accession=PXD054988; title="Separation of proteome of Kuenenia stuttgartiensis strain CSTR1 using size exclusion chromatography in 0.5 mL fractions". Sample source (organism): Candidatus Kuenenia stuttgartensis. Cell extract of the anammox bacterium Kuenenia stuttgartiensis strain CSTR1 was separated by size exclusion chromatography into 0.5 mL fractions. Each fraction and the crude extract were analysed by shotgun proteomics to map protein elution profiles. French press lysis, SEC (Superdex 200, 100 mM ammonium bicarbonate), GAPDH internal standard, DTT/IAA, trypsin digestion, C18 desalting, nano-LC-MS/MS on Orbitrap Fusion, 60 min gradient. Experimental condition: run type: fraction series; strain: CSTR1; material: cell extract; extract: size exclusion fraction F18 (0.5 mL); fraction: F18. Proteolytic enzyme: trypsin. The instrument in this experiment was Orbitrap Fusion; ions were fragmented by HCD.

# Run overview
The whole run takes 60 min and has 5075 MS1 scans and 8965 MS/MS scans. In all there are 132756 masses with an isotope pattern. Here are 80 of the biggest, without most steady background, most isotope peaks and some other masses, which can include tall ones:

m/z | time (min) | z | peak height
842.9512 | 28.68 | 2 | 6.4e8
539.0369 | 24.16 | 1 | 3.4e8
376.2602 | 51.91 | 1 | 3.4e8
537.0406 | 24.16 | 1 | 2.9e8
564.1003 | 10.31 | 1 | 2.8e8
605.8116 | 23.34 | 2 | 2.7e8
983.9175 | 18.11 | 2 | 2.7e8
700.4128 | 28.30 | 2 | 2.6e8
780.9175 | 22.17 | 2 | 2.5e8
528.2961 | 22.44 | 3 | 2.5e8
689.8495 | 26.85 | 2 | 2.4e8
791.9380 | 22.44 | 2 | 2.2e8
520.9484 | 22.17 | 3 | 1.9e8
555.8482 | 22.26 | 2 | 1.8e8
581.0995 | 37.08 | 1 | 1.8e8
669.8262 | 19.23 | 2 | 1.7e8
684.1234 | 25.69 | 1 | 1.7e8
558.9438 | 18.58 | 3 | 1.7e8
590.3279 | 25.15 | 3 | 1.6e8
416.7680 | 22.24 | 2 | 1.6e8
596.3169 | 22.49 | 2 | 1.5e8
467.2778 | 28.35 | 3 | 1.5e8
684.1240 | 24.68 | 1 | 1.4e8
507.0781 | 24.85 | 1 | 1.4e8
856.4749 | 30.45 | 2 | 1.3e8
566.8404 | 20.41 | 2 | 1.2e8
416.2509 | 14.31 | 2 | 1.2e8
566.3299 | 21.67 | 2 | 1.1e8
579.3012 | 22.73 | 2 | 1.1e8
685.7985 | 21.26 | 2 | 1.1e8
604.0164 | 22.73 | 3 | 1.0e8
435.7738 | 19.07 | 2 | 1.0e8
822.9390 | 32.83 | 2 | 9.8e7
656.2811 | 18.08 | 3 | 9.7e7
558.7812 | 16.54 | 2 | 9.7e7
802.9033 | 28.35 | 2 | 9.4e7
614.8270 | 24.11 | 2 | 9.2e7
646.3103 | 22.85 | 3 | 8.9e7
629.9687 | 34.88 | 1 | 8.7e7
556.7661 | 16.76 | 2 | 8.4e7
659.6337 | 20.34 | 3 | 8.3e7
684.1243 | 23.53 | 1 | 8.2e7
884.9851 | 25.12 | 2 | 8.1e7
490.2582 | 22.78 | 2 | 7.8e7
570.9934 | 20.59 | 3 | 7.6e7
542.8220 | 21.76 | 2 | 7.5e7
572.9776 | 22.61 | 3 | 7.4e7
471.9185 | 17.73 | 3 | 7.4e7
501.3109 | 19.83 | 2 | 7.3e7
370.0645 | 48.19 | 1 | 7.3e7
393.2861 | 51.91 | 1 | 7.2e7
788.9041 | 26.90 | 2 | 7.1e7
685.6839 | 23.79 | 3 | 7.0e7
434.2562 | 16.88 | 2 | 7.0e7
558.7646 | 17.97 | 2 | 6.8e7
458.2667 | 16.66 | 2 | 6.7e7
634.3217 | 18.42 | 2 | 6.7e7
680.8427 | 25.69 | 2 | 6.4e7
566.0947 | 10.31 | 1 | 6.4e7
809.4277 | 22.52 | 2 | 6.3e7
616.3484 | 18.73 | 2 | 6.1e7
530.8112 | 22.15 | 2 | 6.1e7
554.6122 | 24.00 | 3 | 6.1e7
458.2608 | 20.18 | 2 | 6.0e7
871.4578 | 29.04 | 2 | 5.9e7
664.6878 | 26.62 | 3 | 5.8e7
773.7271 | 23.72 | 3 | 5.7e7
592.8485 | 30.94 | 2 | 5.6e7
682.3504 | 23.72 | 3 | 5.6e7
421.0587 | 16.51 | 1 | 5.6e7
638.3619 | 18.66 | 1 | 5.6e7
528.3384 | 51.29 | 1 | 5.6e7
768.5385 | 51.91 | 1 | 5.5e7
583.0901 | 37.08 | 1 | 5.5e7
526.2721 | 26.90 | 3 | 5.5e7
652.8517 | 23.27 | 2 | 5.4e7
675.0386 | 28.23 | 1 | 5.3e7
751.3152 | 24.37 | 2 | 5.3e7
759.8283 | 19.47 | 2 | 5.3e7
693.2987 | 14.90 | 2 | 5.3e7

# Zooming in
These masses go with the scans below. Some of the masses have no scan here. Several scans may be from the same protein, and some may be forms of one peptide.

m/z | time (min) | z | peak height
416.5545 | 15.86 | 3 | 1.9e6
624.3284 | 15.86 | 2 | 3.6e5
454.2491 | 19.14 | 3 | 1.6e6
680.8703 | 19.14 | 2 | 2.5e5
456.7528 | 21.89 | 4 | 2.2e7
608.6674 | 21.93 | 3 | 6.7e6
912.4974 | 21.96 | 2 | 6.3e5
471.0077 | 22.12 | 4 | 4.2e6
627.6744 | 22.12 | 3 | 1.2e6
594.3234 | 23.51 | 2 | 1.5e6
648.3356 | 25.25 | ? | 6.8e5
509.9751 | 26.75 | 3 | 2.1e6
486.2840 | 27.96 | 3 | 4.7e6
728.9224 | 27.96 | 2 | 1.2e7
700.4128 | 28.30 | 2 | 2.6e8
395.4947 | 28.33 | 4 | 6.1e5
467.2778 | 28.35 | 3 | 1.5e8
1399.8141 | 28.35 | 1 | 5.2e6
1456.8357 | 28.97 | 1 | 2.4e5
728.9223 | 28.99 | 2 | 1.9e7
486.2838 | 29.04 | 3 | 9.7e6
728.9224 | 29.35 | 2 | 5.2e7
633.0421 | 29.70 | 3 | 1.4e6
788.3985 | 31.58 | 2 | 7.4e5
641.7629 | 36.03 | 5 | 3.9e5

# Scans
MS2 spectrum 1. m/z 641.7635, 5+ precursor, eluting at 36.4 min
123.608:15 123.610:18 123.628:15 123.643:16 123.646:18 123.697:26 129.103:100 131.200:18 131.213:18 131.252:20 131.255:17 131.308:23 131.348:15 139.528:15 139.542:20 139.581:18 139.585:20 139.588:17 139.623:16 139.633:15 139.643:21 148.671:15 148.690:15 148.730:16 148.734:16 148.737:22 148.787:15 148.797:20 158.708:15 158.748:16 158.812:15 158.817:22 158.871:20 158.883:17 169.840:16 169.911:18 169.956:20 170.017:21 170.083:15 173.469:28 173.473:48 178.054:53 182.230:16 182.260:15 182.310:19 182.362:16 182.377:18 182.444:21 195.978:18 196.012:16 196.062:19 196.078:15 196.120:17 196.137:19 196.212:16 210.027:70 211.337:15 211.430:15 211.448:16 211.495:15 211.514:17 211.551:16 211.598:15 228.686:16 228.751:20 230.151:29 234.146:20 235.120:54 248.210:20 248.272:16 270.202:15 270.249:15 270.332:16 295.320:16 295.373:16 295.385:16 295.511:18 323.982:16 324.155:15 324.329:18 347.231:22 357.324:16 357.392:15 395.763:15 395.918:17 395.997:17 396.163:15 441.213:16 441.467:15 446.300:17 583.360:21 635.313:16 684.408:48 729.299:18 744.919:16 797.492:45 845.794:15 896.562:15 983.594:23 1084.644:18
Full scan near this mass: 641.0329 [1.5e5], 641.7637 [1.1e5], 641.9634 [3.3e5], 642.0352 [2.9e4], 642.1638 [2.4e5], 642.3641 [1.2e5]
Best candidate: TKPHLNIGTIGHVDHGKTTLTSVITHVLSK (fairly confident)
Source protein: Elongation factor Tu (tufA, Q1Q123, Kuenenia stuttgartiensis)
Matched peaks: y2+ (234.146), y3+ (347.231), y4+ (446.300), y5+ (583.360), y6+ (684.408), y7+ (797.492), y8+ (896.562), y9+ (983.594), y10+ (1084.644), b2+ (230.151), y1-H2O+ (129.103)

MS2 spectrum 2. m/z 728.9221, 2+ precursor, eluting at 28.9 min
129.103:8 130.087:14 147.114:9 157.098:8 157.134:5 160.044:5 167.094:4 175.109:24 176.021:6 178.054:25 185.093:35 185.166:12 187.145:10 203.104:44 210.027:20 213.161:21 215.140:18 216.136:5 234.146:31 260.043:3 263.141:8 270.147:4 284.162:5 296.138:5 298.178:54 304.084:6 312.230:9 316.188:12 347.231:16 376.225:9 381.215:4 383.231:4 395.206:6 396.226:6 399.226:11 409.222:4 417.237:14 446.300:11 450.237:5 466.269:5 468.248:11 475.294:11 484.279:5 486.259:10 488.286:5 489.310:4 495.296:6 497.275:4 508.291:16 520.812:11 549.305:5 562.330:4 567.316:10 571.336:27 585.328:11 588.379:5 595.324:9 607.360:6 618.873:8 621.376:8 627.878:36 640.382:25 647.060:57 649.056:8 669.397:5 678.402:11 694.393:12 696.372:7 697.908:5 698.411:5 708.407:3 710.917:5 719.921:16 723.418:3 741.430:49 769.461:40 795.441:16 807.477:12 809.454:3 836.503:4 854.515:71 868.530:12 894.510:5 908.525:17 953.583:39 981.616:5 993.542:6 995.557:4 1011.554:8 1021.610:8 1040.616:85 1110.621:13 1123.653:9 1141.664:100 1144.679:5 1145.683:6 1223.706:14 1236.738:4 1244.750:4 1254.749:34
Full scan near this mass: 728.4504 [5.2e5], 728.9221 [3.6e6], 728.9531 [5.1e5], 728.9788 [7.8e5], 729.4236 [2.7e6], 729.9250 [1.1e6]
Against scan 1, this peptide measures about 1747.95 Da lighter. Shared peaks include scan 1's y2+, y3+ and y4+.
Best candidate: TTLTSVITH(cam)VLSK (fairly confident)
Source protein: Elongation factor Tu (tufA, Q1Q123, Kuenenia stuttgartiensis)
Matched peaks: y1+ (147.114), y2+ (234.146), y3+ (347.231), y4+ (446.300), y5+ (640.382), y6+ (741.430), y7+ (854.515), y8+ (953.583), y9+ (1040.616), y9++ (520.812), y10+ (1141.664), y10++ (571.336), y11+ (1254.749), y11++ (627.878), y12++ (678.402), b2+ (203.104), b3+ (316.188), b4+ (417.237), b9+ (1011.554), b10+ (1110.621), b11+ (1223.706), y1-H2O+ (129.103), y1-NH3+ (130.087), y2-H2O+ (216.136), y6-H2O+ (723.418), y7-H2O+ (836.503), y10-H2O+ (1123.653), y10-H2O++ (562.330), y11-H2O+ (1236.738), y11-H2O++ (618.873), y12-H2O++ (669.397), b2-H2O+ (185.093), b3-H2O+ (298.178), b4-H2O+ (399.226), b5-H2O+ (486.259), b6-H2O+ (585.328), b7-H2O+ (698.411), b9-H2O+ (993.542), b9-H2O++ (497.275), a2+ (175.109), p-H2O++ (719.921), int. VI-CO (185.166), int. TL-CO (187.145), int. VI (213.161), int. TL (215.140), int. TH(cam) (296.138), int. TH(cam)V (395.206), int. ITH(cam) (409.222), int. VITH(cam) (508.291)

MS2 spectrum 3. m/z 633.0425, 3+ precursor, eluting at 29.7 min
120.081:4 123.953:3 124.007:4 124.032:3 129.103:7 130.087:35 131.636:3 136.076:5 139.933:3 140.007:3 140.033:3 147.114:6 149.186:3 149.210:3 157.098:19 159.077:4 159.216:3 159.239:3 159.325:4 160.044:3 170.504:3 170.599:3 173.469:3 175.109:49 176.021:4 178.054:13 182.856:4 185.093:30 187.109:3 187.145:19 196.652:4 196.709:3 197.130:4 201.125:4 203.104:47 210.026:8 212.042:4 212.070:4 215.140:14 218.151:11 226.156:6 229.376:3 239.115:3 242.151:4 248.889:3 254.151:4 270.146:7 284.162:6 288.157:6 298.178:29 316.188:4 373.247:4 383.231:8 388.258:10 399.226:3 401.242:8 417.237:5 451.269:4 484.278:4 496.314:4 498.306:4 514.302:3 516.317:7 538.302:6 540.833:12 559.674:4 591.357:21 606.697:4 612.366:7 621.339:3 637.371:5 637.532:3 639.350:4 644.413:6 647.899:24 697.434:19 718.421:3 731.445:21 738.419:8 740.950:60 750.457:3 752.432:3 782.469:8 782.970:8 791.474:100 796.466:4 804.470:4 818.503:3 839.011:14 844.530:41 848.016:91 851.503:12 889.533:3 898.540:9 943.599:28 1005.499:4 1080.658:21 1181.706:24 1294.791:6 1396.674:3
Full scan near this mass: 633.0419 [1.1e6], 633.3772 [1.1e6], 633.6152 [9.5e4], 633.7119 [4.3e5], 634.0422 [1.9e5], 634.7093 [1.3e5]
Relative to scan 2, this peptide measures about 440.28 Da heavier. Recurring here: that scan's b2+, b3+, b4+ and y1+. Shifted by that mass, divided by the ion's charge: scan 2's y5+ to 1080.658 (y10+ here), y6+ to 1181.706 (y11+ here), y7+ to 1294.791 (y12+ here), y9++ to 740.950 (y14++ here), y10++ to 791.474 (y15++ here).
Best candidate: TTLTSVITHVLSKQGLAK (confident)
Source protein: Elongation factor Tu (tufA, Q1Q123, Kuenenia stuttgartiensis)
Matched peaks: y1+ (147.114), y2+ (218.151), y4+ (388.258), y5+ (516.317), y6+ (644.413), y7+ (731.445), y8+ (844.530), y9+ (943.599), y10+ (1080.658), y10++ (540.833), y11+ (1181.706), y11++ (591.357), y12+ (1294.791), y12++ (647.899), y13++ (697.434), y14++ (740.950), y15++ (791.474), y16++ (848.016), y17++ (898.540), b2+ (203.104), b3+ (316.188), b4+ (417.237), y1-H2O+ (129.103), y1-NH3+ (130.087), y2-NH3+ (201.125), y15-H2O++ (782.469), y16-H2O++ (839.011), y17-H2O++ (889.533), b2-H2O+ (185.093), b3-H2O+ (298.178), b4-H2O+ (399.226), a2+ (175.109), int. SV (187.109), int. TL-CO (187.145), int. TL-H2O (197.130), int. TL (215.140), int. TH (239.115), int. GLA (242.151), int. TSV-H2O (270.146), int. TSV (288.157), int. LTSV (401.242), int. VITH (451.269), y15-H2O++ iso1 (782.970)

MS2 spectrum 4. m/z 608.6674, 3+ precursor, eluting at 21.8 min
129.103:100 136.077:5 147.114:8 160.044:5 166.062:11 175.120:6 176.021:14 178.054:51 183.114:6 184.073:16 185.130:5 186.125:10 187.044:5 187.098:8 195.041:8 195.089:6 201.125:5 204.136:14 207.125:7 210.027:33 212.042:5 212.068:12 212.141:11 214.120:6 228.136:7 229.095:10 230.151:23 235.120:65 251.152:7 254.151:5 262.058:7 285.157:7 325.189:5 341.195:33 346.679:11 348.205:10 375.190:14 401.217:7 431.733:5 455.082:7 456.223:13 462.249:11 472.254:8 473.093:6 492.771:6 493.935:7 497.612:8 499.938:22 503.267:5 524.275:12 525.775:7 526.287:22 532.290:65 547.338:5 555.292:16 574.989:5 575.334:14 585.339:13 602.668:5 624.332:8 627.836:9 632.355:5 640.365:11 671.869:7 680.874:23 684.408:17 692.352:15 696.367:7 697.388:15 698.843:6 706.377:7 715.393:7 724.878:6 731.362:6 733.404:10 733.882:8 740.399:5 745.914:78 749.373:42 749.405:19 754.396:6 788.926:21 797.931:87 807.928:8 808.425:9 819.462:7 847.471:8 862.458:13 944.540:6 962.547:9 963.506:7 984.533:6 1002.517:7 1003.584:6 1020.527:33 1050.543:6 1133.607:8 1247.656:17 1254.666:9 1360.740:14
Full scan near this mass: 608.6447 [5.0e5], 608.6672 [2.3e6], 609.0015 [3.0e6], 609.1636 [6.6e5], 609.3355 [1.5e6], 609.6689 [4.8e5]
Best candidate: TKPHLNIGTIGHVDHGK (confident)
Source protein: Elongation factor Tu (tufA, Q1Q123, Kuenenia stuttgartiensis)
Matched peaks: y1+ (147.114), y2+ (204.136), y3+ (341.195), y4+ (456.223), y5+ (555.292), y6+ (692.352), y6++ (346.679), y7+ (749.373), y7++ (375.190), y8+ (862.458), y8++ (431.733), y9+ (963.506), y10+ (1020.527), y11+ (1133.607), y12+ (1247.656), y12++ (624.332), y13+ (1360.740), y13++ (680.874), y14++ (749.405), y14+++ (499.938), y15++ (797.931), y15+++ (532.290), y16+++ (574.989), b2+ (230.151), b9+ (962.547), y1-H2O+ (129.103), y2-H2O+ (186.125), y7-H2O+ (731.362), y10-H2O+ (1002.517), y13-H2O++ (671.869), y14-H2O++ (740.399), y15-H2O++ (788.926), b2-H2O+ (212.141), b9-H2O+ (944.540), b14-H2O++ (733.404), p-H2O+++ (602.668), int. NIG (285.157), int. PHL (348.205), int. PHLN (462.249), int. PHLNI (575.334), int. PHLNIG (632.355)

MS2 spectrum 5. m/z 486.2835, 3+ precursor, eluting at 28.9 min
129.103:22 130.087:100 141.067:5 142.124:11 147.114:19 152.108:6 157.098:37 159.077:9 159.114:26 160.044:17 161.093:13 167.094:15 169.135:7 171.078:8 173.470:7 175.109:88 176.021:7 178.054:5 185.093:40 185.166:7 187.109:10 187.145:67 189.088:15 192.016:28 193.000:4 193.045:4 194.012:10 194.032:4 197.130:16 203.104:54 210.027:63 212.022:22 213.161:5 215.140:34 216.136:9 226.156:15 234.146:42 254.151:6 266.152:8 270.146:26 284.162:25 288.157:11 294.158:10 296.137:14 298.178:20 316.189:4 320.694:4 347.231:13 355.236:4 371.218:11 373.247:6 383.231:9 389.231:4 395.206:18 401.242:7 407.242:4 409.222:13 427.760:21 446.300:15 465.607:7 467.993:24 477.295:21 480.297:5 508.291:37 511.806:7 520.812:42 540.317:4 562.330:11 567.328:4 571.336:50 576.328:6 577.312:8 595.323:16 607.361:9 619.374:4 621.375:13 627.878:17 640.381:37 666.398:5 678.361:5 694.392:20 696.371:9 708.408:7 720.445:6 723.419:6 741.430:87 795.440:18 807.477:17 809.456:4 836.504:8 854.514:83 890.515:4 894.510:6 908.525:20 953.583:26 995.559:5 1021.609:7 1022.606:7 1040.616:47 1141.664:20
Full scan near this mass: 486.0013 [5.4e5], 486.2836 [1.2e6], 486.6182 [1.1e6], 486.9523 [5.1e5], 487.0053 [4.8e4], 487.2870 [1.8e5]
The same neutral mass as scan 2, at another charge and at about the same time. Shared peaks include scan 2's y6+, y7+, y8+, y9+, y9++, y10+, y10++ and y11++.
Best candidate: TTLTSVITH(cam)VLSK (fairly confident)
Source protein: Elongation factor Tu (tufA, Q1Q123, Kuenenia stuttgartiensis)
Matched peaks: y1+ (147.114), y2+ (234.146), y3+ (347.231), y4+ (446.300), y5+ (640.381), y5++ (320.694), y6+ (741.430), y6++ (371.218), y7+ (854.514), y7++ (427.760), y8+ (953.583), y8++ (477.295), y9+ (1040.616), y9++ (520.812), y10+ (1141.664), y10++ (571.336), y11++ (627.878), b2+ (203.104), b3+ (316.189), y1-H2O+ (129.103), y1-NH3+ (130.087), y2-H2O+ (216.136), y4-NH3++ (215.140), y6-H2O+ (723.419), y7-H2O+ (836.504), y9-H2O+ (1022.606), y9-H2O++ (511.806), y10-H2O++ (562.330), b2-H2O+ (185.093), b3-H2O+ (298.178), a2+ (175.109), int. SV-CO (159.114), int. TS-CO (161.093), int. TS-H2O (171.078), int. VI-CO (185.166), int. SV (187.109), int. TS (189.088), int. VI (213.161), int. TSV-H2O (270.146), int. TSV (288.157), int. H(cam)V (294.158), int. TH(cam) (296.137), int. TH(cam)V (395.206), int. LTSV (401.242), int. H(cam)VL (407.242), int. ITH(cam) (409.222), int. VITH(cam) (508.291)

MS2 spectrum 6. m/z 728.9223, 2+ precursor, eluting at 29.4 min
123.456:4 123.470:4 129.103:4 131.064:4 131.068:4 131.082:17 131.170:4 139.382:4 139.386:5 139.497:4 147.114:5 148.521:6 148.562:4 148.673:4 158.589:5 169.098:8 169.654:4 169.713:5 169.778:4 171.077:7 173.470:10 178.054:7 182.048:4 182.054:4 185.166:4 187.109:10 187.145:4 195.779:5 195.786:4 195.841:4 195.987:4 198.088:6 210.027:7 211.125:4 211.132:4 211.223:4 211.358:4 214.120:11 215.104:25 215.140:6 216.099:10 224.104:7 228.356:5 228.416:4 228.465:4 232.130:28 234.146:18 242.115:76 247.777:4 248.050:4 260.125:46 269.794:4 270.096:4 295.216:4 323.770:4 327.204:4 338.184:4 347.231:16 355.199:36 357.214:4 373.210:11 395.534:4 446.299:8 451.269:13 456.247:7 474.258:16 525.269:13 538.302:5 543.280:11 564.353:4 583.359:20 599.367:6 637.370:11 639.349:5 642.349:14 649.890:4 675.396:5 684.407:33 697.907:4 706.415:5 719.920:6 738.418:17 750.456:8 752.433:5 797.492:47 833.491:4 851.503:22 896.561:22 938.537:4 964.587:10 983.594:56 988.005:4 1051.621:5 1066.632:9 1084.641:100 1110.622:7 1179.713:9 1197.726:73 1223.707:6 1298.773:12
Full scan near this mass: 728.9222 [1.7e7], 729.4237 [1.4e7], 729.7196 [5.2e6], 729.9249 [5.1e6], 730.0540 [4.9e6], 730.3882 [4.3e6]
Same precursor as scan 2. A modification may sit on another residue here, which would move the fragments between the two sites. The peaks in common include scan 2's b10+, b11+, y1+, y2+, y3+ and y4+.
Best candidate: (cam)-TTLTSVITHVLSK (leaning)
Source protein: Elongation factor Tu (tufA, Q1Q123, Kuenenia stuttgartiensis), if the peptide is right
Matched peaks: y1+ (147.114), y2+ (234.146), y3+ (347.231), y4+ (446.299), y5+ (583.359), y6+ (684.407), y7+ (797.492), y8+ (896.561), y9+ (983.594), y10+ (1084.641), y11+ (1197.726), y11++ (599.367), y12+ (1298.773), y12++ (649.890), b2+ (260.125), b3+ (373.210), b4+ (474.258), b10+ (1110.622), b11+ (1223.707), y1-H2O+ (129.103), y10-H2O+ (1066.632), y11-H2O+ (1179.713), b2-H2O+ (242.115), b3-H2O+ (355.199), b4-H2O+ (456.247), b5-H2O+ (543.280), b6-H2O+ (642.349), a1+ (131.082), a2+ (232.130), p-H2O++ (719.920), int. SV-H2O (169.098), int. SV (187.109), int. TL-CO (187.145), int. TL (215.140), int. THV (338.184), int. VITH (451.269)

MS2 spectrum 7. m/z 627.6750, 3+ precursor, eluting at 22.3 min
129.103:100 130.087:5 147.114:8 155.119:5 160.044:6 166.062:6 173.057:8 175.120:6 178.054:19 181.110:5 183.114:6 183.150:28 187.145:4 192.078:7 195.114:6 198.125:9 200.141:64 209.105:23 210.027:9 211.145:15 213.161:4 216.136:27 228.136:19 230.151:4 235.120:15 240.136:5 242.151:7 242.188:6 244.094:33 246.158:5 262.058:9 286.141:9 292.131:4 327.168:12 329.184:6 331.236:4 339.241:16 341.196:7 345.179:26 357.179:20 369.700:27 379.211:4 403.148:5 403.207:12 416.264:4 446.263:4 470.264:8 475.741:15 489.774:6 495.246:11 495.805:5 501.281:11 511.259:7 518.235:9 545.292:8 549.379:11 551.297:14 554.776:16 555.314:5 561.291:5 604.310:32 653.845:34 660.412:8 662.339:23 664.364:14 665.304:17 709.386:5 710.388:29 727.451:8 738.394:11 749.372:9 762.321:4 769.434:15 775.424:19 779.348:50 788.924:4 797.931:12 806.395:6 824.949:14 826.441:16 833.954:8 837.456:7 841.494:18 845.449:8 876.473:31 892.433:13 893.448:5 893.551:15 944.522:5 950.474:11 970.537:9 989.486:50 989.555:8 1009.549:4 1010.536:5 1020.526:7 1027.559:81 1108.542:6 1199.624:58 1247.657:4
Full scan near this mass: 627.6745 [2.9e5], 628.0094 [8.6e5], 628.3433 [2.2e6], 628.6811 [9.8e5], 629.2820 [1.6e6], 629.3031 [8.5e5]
Best candidate: TKPHLNIGTIGH(cam)VDHGK (doubtful)
Source protein: Elongation factor Tu (tufA, Q1Q123, Kuenenia stuttgartiensis), if the peptide is right
Matched peaks: y1+ (147.114), y3+ (341.196), y6+ (749.372), y7+ (806.395), y9+ (1020.526), y13++ (709.386), y15++ (826.441), y15+++ (551.297), b2+ (230.151), y1-H2O+ (129.103), y1-NH3+ (130.087)

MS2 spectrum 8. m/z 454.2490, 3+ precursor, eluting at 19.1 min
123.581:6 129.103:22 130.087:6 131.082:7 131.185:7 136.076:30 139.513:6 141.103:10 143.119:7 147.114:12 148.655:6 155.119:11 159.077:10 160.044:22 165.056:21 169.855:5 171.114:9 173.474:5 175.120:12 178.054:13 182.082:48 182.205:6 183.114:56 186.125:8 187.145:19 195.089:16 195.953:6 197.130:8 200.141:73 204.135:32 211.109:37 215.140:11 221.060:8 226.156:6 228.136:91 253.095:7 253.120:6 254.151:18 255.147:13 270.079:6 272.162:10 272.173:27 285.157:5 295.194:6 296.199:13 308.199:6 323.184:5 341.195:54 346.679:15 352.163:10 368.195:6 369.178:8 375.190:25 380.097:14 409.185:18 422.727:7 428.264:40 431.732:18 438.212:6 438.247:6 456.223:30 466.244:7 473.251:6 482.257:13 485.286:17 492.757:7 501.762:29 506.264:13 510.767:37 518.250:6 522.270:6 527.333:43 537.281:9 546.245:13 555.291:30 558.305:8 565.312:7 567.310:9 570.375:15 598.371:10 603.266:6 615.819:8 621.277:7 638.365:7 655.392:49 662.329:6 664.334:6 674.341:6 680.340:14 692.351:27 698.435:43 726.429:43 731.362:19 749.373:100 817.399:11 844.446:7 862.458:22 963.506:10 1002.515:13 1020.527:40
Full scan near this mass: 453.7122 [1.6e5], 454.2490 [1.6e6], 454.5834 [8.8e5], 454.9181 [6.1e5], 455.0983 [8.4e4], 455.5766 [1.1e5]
Compared with scan 4, the neutral mass is about 463.26 Da lighter. Recurring here: scan 4's y6+, y6++, y7+, y7++, y8+, y8++, y9+ and y10+.
Best candidate: LNIGTIGHVDHGK (confident)
Source protein: Elongation factor Tu (tufA, Q1Q123, Kuenenia stuttgartiensis)
Matched peaks: y1+ (147.114), y2+ (204.135), y3+ (341.195), y4+ (456.223), y5+ (555.291), y6+ (692.351), y6++ (346.679), y7+ (749.373), y7++ (375.190), y8+ (862.458), y8++ (431.732), y9+ (963.506), y9++ (482.257), y10+ (1020.527), y10++ (510.767), y11++ (567.310), b2+ (228.136), y1-H2O+ (129.103), y1-NH3+ (130.087), y2-H2O+ (186.125), y3-H2O+ (323.184), y4-H2O+ (438.212), y5-H2O+ (537.281), y6-H2O+ (674.341), y7-H2O+ (731.362), y8-H2O+ (844.446), y8-H2O++ (422.727), y9-H2O++ (473.251), y10-H2O+ (1002.515), y10-H2O++ (501.762), y11-H2O++ (558.305), y12-NH3++ (615.819), b2-NH3+ (211.109), a2+ (200.141), int. GT-CO (131.082), int. IG-CO (143.119), int. GT (159.077), int. IG (171.114), int. TI-CO (187.145), int. GH (195.089), int. TI-H2O (197.130), int. TI (215.140), int. DH (253.095), int. IGT-H2O (254.151), int. IGT (272.162), int. NIG (285.157), int. HVD (352.163), int. GHVD (409.185)

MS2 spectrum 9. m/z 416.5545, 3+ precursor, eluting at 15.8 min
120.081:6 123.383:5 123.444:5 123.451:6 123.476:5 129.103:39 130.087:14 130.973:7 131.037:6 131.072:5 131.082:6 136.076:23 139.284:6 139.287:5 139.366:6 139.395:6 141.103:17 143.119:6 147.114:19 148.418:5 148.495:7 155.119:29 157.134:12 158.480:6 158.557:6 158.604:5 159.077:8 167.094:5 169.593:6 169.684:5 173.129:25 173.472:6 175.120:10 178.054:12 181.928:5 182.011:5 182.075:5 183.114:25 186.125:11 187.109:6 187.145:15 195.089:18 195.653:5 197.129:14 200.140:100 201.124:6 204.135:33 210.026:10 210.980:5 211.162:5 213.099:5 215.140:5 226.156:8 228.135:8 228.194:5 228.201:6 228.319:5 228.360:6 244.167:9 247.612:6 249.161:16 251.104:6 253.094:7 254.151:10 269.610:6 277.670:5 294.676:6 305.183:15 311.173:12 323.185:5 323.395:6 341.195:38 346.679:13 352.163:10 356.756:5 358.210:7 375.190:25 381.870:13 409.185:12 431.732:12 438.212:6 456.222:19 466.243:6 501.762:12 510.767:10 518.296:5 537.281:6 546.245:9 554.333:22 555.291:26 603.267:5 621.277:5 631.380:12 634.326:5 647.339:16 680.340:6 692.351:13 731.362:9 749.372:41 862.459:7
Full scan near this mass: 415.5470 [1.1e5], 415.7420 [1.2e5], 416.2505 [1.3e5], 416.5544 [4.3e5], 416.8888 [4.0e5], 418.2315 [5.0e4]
Against scan 8, this peptide measures about 113.08 Da lighter. Recurring here: scan 8's y5+, y6+, y6++, y7+, y7++, y8+, y8++ and y10++.
Best candidate: NIGTIGHVDHGK (confident)
Source protein: Elongation factor Tu (tufA, Q1Q123, Kuenenia stuttgartiensis)
Matched peaks: y1+ (147.114), y2+ (204.135), y3+ (341.195), y4+ (456.222), y5+ (555.291), y6+ (692.351), y6++ (346.679), y7+ (749.372), y7++ (375.190), y8+ (862.459), y8++ (431.732), y10++ (510.767), b2+ (228.135), y1-H2O+ (129.103), y1-NH3+ (130.087), y2-H2O+ (186.125), y2-NH3+ (187.109), y3-H2O+ (323.185), y4-H2O+ (438.212), y5-H2O+ (537.281), y7-H2O+ (731.362), y10-H2O++ (501.762), a2+ (200.140), int. HVD (352.163), int. GHVD (409.185)

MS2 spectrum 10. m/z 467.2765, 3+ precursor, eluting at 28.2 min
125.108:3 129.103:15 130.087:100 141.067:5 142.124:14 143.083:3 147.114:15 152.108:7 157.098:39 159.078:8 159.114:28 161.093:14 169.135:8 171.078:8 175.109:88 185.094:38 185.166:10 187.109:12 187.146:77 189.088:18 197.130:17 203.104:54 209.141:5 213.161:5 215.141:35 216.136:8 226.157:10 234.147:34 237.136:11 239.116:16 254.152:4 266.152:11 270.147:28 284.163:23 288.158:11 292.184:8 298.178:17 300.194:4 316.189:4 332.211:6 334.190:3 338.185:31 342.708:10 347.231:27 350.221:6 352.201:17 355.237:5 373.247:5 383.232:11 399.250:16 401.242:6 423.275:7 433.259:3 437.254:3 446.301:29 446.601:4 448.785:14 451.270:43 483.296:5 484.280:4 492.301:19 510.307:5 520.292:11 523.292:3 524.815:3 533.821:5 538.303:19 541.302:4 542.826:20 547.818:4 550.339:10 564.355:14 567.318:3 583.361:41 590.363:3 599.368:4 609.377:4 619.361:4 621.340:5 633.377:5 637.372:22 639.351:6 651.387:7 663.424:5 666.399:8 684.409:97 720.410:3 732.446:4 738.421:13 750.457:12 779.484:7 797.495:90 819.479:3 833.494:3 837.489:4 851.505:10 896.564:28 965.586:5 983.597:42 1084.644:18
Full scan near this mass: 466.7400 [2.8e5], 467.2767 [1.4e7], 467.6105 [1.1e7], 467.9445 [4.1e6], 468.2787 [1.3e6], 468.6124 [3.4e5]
Relative to scan 5, the neutral mass is about 57.02 Da lighter. The peaks in common include that scan's b2+, b3+, y1+, y2+, y3+ and y4+. Shifted by that mass, divided by the ion's charge: that scan's y5+ to 583.361, y5++ to 292.184, y6+ to 684.409, y6++ to 342.708, y7+ to 797.495.
Best candidate: TTLTSVITHVLSK (confident)
Source protein: Elongation factor Tu (tufA, Q1Q123, Kuenenia stuttgartiensis)
Matched peaks: y1+ (147.114), y2+ (234.147), y3+ (347.231), y4+ (446.301), y5+ (583.361), y5++ (292.184), y6+ (684.409), y6++ (342.708), y7+ (797.495), y7++ (399.250), y8+ (896.564), y8++ (448.785), y9+ (983.597), y9++ (492.301), y10+ (1084.644), y10++ (542.826), y11++ (599.368), b2+ (203.104), b3+ (316.189), y1-H2O+ (129.103), y1-NH3+ (130.087), y2-H2O+ (216.136), y4-NH3++ (215.141), y6-H2O+ (666.399), y7-H2O+ (779.484), y9-H2O+ (965.586), y9-H2O++ (483.296), y10-H2O++ (533.821), y11-H2O++ (590.363), b2-H2O+ (185.094), b3-H2O+ (298.178), a2+ (175.109), int. SV-CO (159.114), int. TS-CO (161.093), int. TS-H2O (171.078), int. VI-CO (185.166), int. SV (187.109), int. TS (189.088), int. HV-CO (209.141), int. VI (213.161), int. HV (237.136), int. TH (239.116), int. TSV-H2O (270.147), int. TSV (288.158), int. SVI (300.194), int. ITH-H2O (334.190), int. THV (338.185), int. HVL (350.221), int. ITH (352.201), int. LTSV (401.242), int. HVLS (437.254), int. VITH (451.270)

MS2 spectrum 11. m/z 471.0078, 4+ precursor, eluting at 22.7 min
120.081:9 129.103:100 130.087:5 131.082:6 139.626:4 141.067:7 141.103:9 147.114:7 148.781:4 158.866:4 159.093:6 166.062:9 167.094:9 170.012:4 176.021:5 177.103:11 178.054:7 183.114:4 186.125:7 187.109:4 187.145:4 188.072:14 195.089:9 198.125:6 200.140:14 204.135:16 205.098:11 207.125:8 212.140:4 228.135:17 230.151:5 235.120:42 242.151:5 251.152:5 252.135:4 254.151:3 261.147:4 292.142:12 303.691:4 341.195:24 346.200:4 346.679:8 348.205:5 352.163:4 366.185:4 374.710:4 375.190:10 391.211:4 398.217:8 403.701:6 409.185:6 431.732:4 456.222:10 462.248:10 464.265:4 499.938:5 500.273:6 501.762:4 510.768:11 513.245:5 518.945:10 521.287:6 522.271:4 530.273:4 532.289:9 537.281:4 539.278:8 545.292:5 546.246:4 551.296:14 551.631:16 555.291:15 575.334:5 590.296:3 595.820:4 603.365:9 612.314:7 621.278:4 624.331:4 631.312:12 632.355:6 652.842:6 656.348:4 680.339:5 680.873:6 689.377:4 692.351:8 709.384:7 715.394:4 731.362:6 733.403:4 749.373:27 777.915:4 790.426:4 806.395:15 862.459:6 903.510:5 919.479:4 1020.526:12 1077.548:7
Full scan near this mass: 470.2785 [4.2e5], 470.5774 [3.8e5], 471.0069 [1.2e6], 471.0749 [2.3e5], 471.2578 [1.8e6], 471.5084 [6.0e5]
Best candidate: not identified

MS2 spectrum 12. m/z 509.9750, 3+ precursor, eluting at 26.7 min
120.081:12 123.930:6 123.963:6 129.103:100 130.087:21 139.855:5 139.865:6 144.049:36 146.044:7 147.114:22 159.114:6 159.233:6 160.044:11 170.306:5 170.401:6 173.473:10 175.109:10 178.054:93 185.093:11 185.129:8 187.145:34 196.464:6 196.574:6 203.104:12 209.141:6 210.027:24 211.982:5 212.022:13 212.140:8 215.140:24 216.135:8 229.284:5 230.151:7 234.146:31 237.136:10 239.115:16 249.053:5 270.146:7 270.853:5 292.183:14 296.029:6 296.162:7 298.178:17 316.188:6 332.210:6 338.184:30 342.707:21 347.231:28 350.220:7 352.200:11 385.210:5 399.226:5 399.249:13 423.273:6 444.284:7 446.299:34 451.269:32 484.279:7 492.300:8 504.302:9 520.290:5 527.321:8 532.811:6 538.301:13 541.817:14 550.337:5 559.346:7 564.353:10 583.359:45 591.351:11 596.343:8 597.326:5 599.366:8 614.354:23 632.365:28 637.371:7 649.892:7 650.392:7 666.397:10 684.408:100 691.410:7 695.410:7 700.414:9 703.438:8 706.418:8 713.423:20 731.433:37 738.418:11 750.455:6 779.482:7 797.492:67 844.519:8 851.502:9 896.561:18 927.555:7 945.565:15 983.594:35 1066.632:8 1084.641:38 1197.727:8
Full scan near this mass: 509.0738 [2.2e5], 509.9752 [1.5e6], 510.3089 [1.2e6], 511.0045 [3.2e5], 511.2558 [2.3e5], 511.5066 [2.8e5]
Against scan 2, the neutral mass is about 71.07 Da heavier. Shared peaks include that scan's y1+, y2+, y3+ and y4+.
Best candidate: KTTLTSVITHVLSK (confident)
Source protein: Elongation factor Tu (tufA, Q1Q123, Kuenenia stuttgartiensis)
Matched peaks: y1+ (147.114), y2+ (234.146), y3+ (347.231), y4+ (446.299), y5+ (583.359), y5++ (292.183), y6+ (684.408), y6++ (342.707), y7+ (797.492), y7++ (399.249), y8+ (896.561), y9+ (983.594), y9++ (492.300), y10+ (1084.641), y11+ (1197.727), y11++ (599.366), y12++ (649.892), y13++ (700.414), b2+ (230.151), b4+ (444.284), b6+ (632.365), b7+ (731.433), b8+ (844.519), b9+ (945.565), b10++ (541.817), b11++ (591.351), b13++ (691.410), y1-H2O+ (129.103), y1-NH3+ (130.087), y2-H2O+ (216.135), y4-NH3++ (215.140), y6-H2O+ (666.397), y7-H2O+ (779.482), y10-H2O+ (1066.632), b2-H2O+ (212.140), b5-H2O+ (527.321), b6-H2O+ (614.354), b7-H2O+ (713.423), b9-H2O+ (927.555), b10-H2O++ (532.811), a7+ (703.438), p-NH3+++ (504.302), int. TT-CO (175.109), int. TT-H2O (185.093), int. TT (203.104), int. HV-CO (209.141), int. HV (237.136), int. TH (239.115), int. TTL-H2O (298.178), int. TTL (316.188), int. THV (338.184), int. HVL (350.220), int. ITH (352.200), int. VITH (451.269), y12++ iso1 (650.392)

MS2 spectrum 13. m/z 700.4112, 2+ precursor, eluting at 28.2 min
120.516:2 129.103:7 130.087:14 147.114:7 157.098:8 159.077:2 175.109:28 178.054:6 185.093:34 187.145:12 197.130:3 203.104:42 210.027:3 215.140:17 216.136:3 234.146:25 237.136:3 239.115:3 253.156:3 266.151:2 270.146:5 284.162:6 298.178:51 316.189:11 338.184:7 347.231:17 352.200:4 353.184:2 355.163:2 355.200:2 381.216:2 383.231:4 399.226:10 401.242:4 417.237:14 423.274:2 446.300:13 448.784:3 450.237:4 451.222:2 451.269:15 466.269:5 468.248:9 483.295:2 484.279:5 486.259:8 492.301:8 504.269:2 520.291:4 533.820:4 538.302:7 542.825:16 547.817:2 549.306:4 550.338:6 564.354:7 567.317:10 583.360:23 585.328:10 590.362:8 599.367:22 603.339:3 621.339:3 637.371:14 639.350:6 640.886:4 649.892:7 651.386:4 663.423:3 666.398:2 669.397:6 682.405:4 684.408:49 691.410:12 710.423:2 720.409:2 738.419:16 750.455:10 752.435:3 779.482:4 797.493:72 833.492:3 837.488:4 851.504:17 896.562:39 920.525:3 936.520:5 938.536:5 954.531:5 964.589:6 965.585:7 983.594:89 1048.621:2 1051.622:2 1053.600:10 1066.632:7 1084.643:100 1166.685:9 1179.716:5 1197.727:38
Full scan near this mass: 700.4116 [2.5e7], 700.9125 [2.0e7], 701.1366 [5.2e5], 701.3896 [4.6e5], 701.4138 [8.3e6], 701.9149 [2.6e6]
Same neutral mass as scan 10, in a different charge state and at about the same time. The peaks in common include scan 10's y7+, y8+, y8++, y9+, y9++, y10+, y10++ and y11++.
Best candidate: TTLTSVITHVLSK (confident)
Source protein: Elongation factor Tu (tufA, Q1Q123, Kuenenia stuttgartiensis)
Matched peaks: y1+ (147.114), y2+ (234.146), y3+ (347.231), y4+ (446.300), y5+ (583.360), y6+ (684.408), y7+ (797.493), y8+ (896.562), y8++ (448.784), y9+ (983.594), y9++ (492.301), y10+ (1084.643), y10++ (542.825), y11+ (1197.727), y11++ (599.367), y12++ (649.892), b2+ (203.104), b3+ (316.189), b4+ (417.237), b5+ (504.269), b6+ (603.339), b9+ (954.531), b10+ (1053.600), b11+ (1166.685), y1-H2O+ (129.103), y1-NH3+ (130.087), y2-H2O+ (216.136), y6-H2O+ (666.398), y7-H2O+ (779.482), y9-H2O+ (965.585), y9-H2O++ (483.295), y10-H2O+ (1066.632), y10-H2O++ (533.820), y11-H2O+ (1179.716), y11-H2O++ (590.362), y12-H2O++ (640.886), b2-H2O+ (185.093), b3-H2O+ (298.178), b4-H2O+ (399.226), b5-H2O+ (486.259), b6-H2O+ (585.328), b9-H2O+ (936.520), a2+ (175.109), p-H2O++ (691.410), int. TL-CO (187.145), int. TL-H2O (197.130), int. TL (215.140), int. HV (237.136), int. TH (239.115), int. THV (338.184), int. ITH (352.200), int. LTSV (401.242), int. VITH (451.269)

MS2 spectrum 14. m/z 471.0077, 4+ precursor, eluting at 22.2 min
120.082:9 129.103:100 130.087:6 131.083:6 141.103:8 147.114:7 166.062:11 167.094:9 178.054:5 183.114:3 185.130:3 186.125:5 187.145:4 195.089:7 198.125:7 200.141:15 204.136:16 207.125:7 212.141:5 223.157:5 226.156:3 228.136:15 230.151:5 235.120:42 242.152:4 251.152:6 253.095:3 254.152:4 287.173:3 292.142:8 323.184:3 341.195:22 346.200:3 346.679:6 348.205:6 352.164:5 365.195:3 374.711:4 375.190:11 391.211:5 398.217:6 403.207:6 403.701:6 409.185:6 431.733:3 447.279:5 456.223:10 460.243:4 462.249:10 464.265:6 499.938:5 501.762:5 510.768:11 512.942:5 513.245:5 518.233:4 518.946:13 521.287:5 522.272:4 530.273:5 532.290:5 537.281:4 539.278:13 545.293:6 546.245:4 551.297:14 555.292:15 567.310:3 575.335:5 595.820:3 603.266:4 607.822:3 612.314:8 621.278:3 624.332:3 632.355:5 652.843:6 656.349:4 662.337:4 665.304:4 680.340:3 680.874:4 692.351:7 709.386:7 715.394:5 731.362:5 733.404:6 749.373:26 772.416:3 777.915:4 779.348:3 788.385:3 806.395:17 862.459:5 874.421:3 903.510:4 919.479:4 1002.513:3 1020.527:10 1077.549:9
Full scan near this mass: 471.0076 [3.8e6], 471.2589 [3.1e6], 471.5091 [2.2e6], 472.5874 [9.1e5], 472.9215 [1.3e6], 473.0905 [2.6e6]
Best candidate: not identified

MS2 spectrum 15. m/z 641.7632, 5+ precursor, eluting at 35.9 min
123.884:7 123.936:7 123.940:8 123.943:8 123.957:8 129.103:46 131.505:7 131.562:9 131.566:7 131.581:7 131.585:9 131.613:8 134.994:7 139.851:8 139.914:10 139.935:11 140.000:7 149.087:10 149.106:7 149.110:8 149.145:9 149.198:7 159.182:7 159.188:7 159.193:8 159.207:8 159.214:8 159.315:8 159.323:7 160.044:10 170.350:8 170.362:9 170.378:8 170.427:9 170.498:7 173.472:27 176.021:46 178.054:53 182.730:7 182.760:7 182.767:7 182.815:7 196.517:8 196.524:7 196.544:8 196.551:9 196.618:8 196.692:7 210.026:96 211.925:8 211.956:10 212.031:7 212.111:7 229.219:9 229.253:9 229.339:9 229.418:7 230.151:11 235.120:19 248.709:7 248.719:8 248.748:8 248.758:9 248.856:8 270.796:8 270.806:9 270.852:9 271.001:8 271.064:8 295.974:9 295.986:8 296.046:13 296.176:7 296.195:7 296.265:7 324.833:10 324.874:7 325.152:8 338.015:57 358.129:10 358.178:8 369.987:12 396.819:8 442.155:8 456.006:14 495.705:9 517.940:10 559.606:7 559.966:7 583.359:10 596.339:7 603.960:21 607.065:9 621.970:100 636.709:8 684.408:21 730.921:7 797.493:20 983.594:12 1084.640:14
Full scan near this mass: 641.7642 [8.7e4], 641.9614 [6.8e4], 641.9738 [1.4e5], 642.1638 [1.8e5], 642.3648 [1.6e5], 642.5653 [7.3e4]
The same precursor as scan 1. The peaks in common include scan 1's b2+, y5+, y6+, y7+, y9+ and y10+.
Best candidate: TKPHLNIGTIGHVDHGKTTLTSVITHVLSK (tentative)
Source protein: Elongation factor Tu (tufA, Q1Q123, Kuenenia stuttgartiensis), if the peptide is right
Matched peaks: y5+ (583.359), y6+ (684.408), y7+ (797.493), y9+ (983.594), y10+ (1084.640), b2+ (230.151), b16+++ (559.966), y1-H2O+ (129.103)

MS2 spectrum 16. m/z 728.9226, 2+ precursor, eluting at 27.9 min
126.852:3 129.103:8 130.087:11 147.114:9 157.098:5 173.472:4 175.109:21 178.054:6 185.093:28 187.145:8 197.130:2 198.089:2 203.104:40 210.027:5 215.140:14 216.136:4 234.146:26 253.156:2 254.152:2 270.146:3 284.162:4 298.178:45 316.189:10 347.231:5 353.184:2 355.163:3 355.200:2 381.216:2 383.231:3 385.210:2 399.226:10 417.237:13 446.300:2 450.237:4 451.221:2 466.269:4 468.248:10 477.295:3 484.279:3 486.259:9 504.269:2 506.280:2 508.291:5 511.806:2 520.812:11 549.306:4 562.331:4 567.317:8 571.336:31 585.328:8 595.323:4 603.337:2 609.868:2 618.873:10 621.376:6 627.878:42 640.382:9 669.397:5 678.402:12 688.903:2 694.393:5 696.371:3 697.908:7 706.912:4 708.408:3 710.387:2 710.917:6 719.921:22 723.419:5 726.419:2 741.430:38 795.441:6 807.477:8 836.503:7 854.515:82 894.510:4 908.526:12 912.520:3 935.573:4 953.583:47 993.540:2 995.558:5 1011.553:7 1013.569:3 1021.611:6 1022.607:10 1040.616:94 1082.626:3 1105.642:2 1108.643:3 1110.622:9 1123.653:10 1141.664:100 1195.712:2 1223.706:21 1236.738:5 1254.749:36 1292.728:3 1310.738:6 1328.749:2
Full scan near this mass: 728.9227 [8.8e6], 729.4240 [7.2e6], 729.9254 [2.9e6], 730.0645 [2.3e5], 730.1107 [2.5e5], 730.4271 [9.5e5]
Same precursor as scan 2. Recurring here: scan 2's y8+, y9+, y9++, y10+, y10++, y11+, y11++ and y12++.
Best candidate: TTLTSVITH(cam)VLSK (fairly confident)
Source protein: Elongation factor Tu (tufA, Q1Q123, Kuenenia stuttgartiensis)
Matched peaks: y1+ (147.114), y2+ (234.146), y3+ (347.231), y4+ (446.300), y5+ (640.382), y6+ (741.430), y7+ (854.515), y8+ (953.583), y8++ (477.295), y9+ (1040.616), y9++ (520.812), y10+ (1141.664), y10++ (571.336), y11+ (1254.749), y11++ (627.878), y12++ (678.402), b2+ (203.104), b3+ (316.189), b4+ (417.237), b5+ (504.269), b6+ (603.337), b9+ (1011.553), b9++ (506.280), b10+ (1110.622), b11+ (1223.706), b12+ (1310.738), y1-H2O+ (129.103), y1-NH3+ (130.087), y2-H2O+ (216.136), y6-H2O+ (723.419), y7-H2O+ (836.503), y8-H2O+ (935.573), y9-H2O+ (1022.607), y9-H2O++ (511.806), y10-H2O+ (1123.653), y10-H2O++ (562.331), y11-H2O+ (1236.738), y11-H2O++ (618.873), y12-H2O++ (669.397), b2-H2O+ (185.093), b3-H2O+ (298.178), b4-H2O+ (399.226), b5-H2O+ (486.259), b6-H2O+ (585.328), b9-H2O+ (993.540), b12-H2O+ (1292.728), a2+ (175.109), a10+ (1082.626), a11+ (1195.712), p-H2O++ (719.921), int. TL-CO (187.145), int. TL-H2O (197.130), int. TL (215.140), int. VITH(cam) (508.291)

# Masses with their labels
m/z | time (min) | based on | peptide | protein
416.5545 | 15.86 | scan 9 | NIGTIGHVDHGK | tufA
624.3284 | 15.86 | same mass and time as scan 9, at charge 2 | NIGTIGHVDHGK | tufA
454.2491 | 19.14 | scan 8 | LNIGTIGHVDHGK | tufA
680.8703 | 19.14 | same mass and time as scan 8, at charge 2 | LNIGTIGHVDHGK | tufA
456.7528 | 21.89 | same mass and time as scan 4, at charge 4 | TKPHLNIGTIGHVDHGK | tufA
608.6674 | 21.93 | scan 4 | TKPHLNIGTIGHVDHGK | tufA
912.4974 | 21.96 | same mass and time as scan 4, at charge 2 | TKPHLNIGTIGHVDHGK | tufA
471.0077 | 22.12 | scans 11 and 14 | unlabelled | -
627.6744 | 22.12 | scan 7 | TKPHLNIGTIGH(cam)VDHGK (only a guess) | tufA, if the peptide is right
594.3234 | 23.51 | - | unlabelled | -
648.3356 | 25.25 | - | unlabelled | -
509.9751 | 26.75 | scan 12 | KTTLTSVITHVLSK | tufA
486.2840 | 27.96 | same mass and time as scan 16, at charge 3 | TTLTSVITH(cam)VLSK | tufA
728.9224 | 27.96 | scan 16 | TTLTSVITH(cam)VLSK | tufA
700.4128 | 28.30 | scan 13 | TTLTSVITHVLSK | tufA
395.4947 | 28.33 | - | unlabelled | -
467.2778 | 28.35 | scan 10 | TTLTSVITHVLSK | tufA
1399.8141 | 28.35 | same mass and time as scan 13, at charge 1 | TTLTSVITHVLSK | tufA
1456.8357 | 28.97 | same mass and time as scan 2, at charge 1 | TTLTSVITH(cam)VLSK | tufA
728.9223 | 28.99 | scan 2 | TTLTSVITH(cam)VLSK | tufA
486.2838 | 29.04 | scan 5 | TTLTSVITH(cam)VLSK | tufA
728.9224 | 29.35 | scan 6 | (cam)-TTLTSVITHVLSK (uncertain) | tufA, if the peptide is right
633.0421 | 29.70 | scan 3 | TTLTSVITHVLSKQGLAK | tufA
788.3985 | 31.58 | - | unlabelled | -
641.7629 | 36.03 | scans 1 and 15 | TKPHLNIGTIGHVDHGKTTLTSVITHVLSK | tufA

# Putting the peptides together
- Scans 1, 2, 3, 4, 5, 8, 9, 10, 12, 13 and 16: 7 peptides of Elongation factor Tu (tufA, Q1Q123, Kuenenia stuttgartiensis). These scans cover residues 9-43 of its 400 residues. Scans 6, 7 and 15 may belong here too.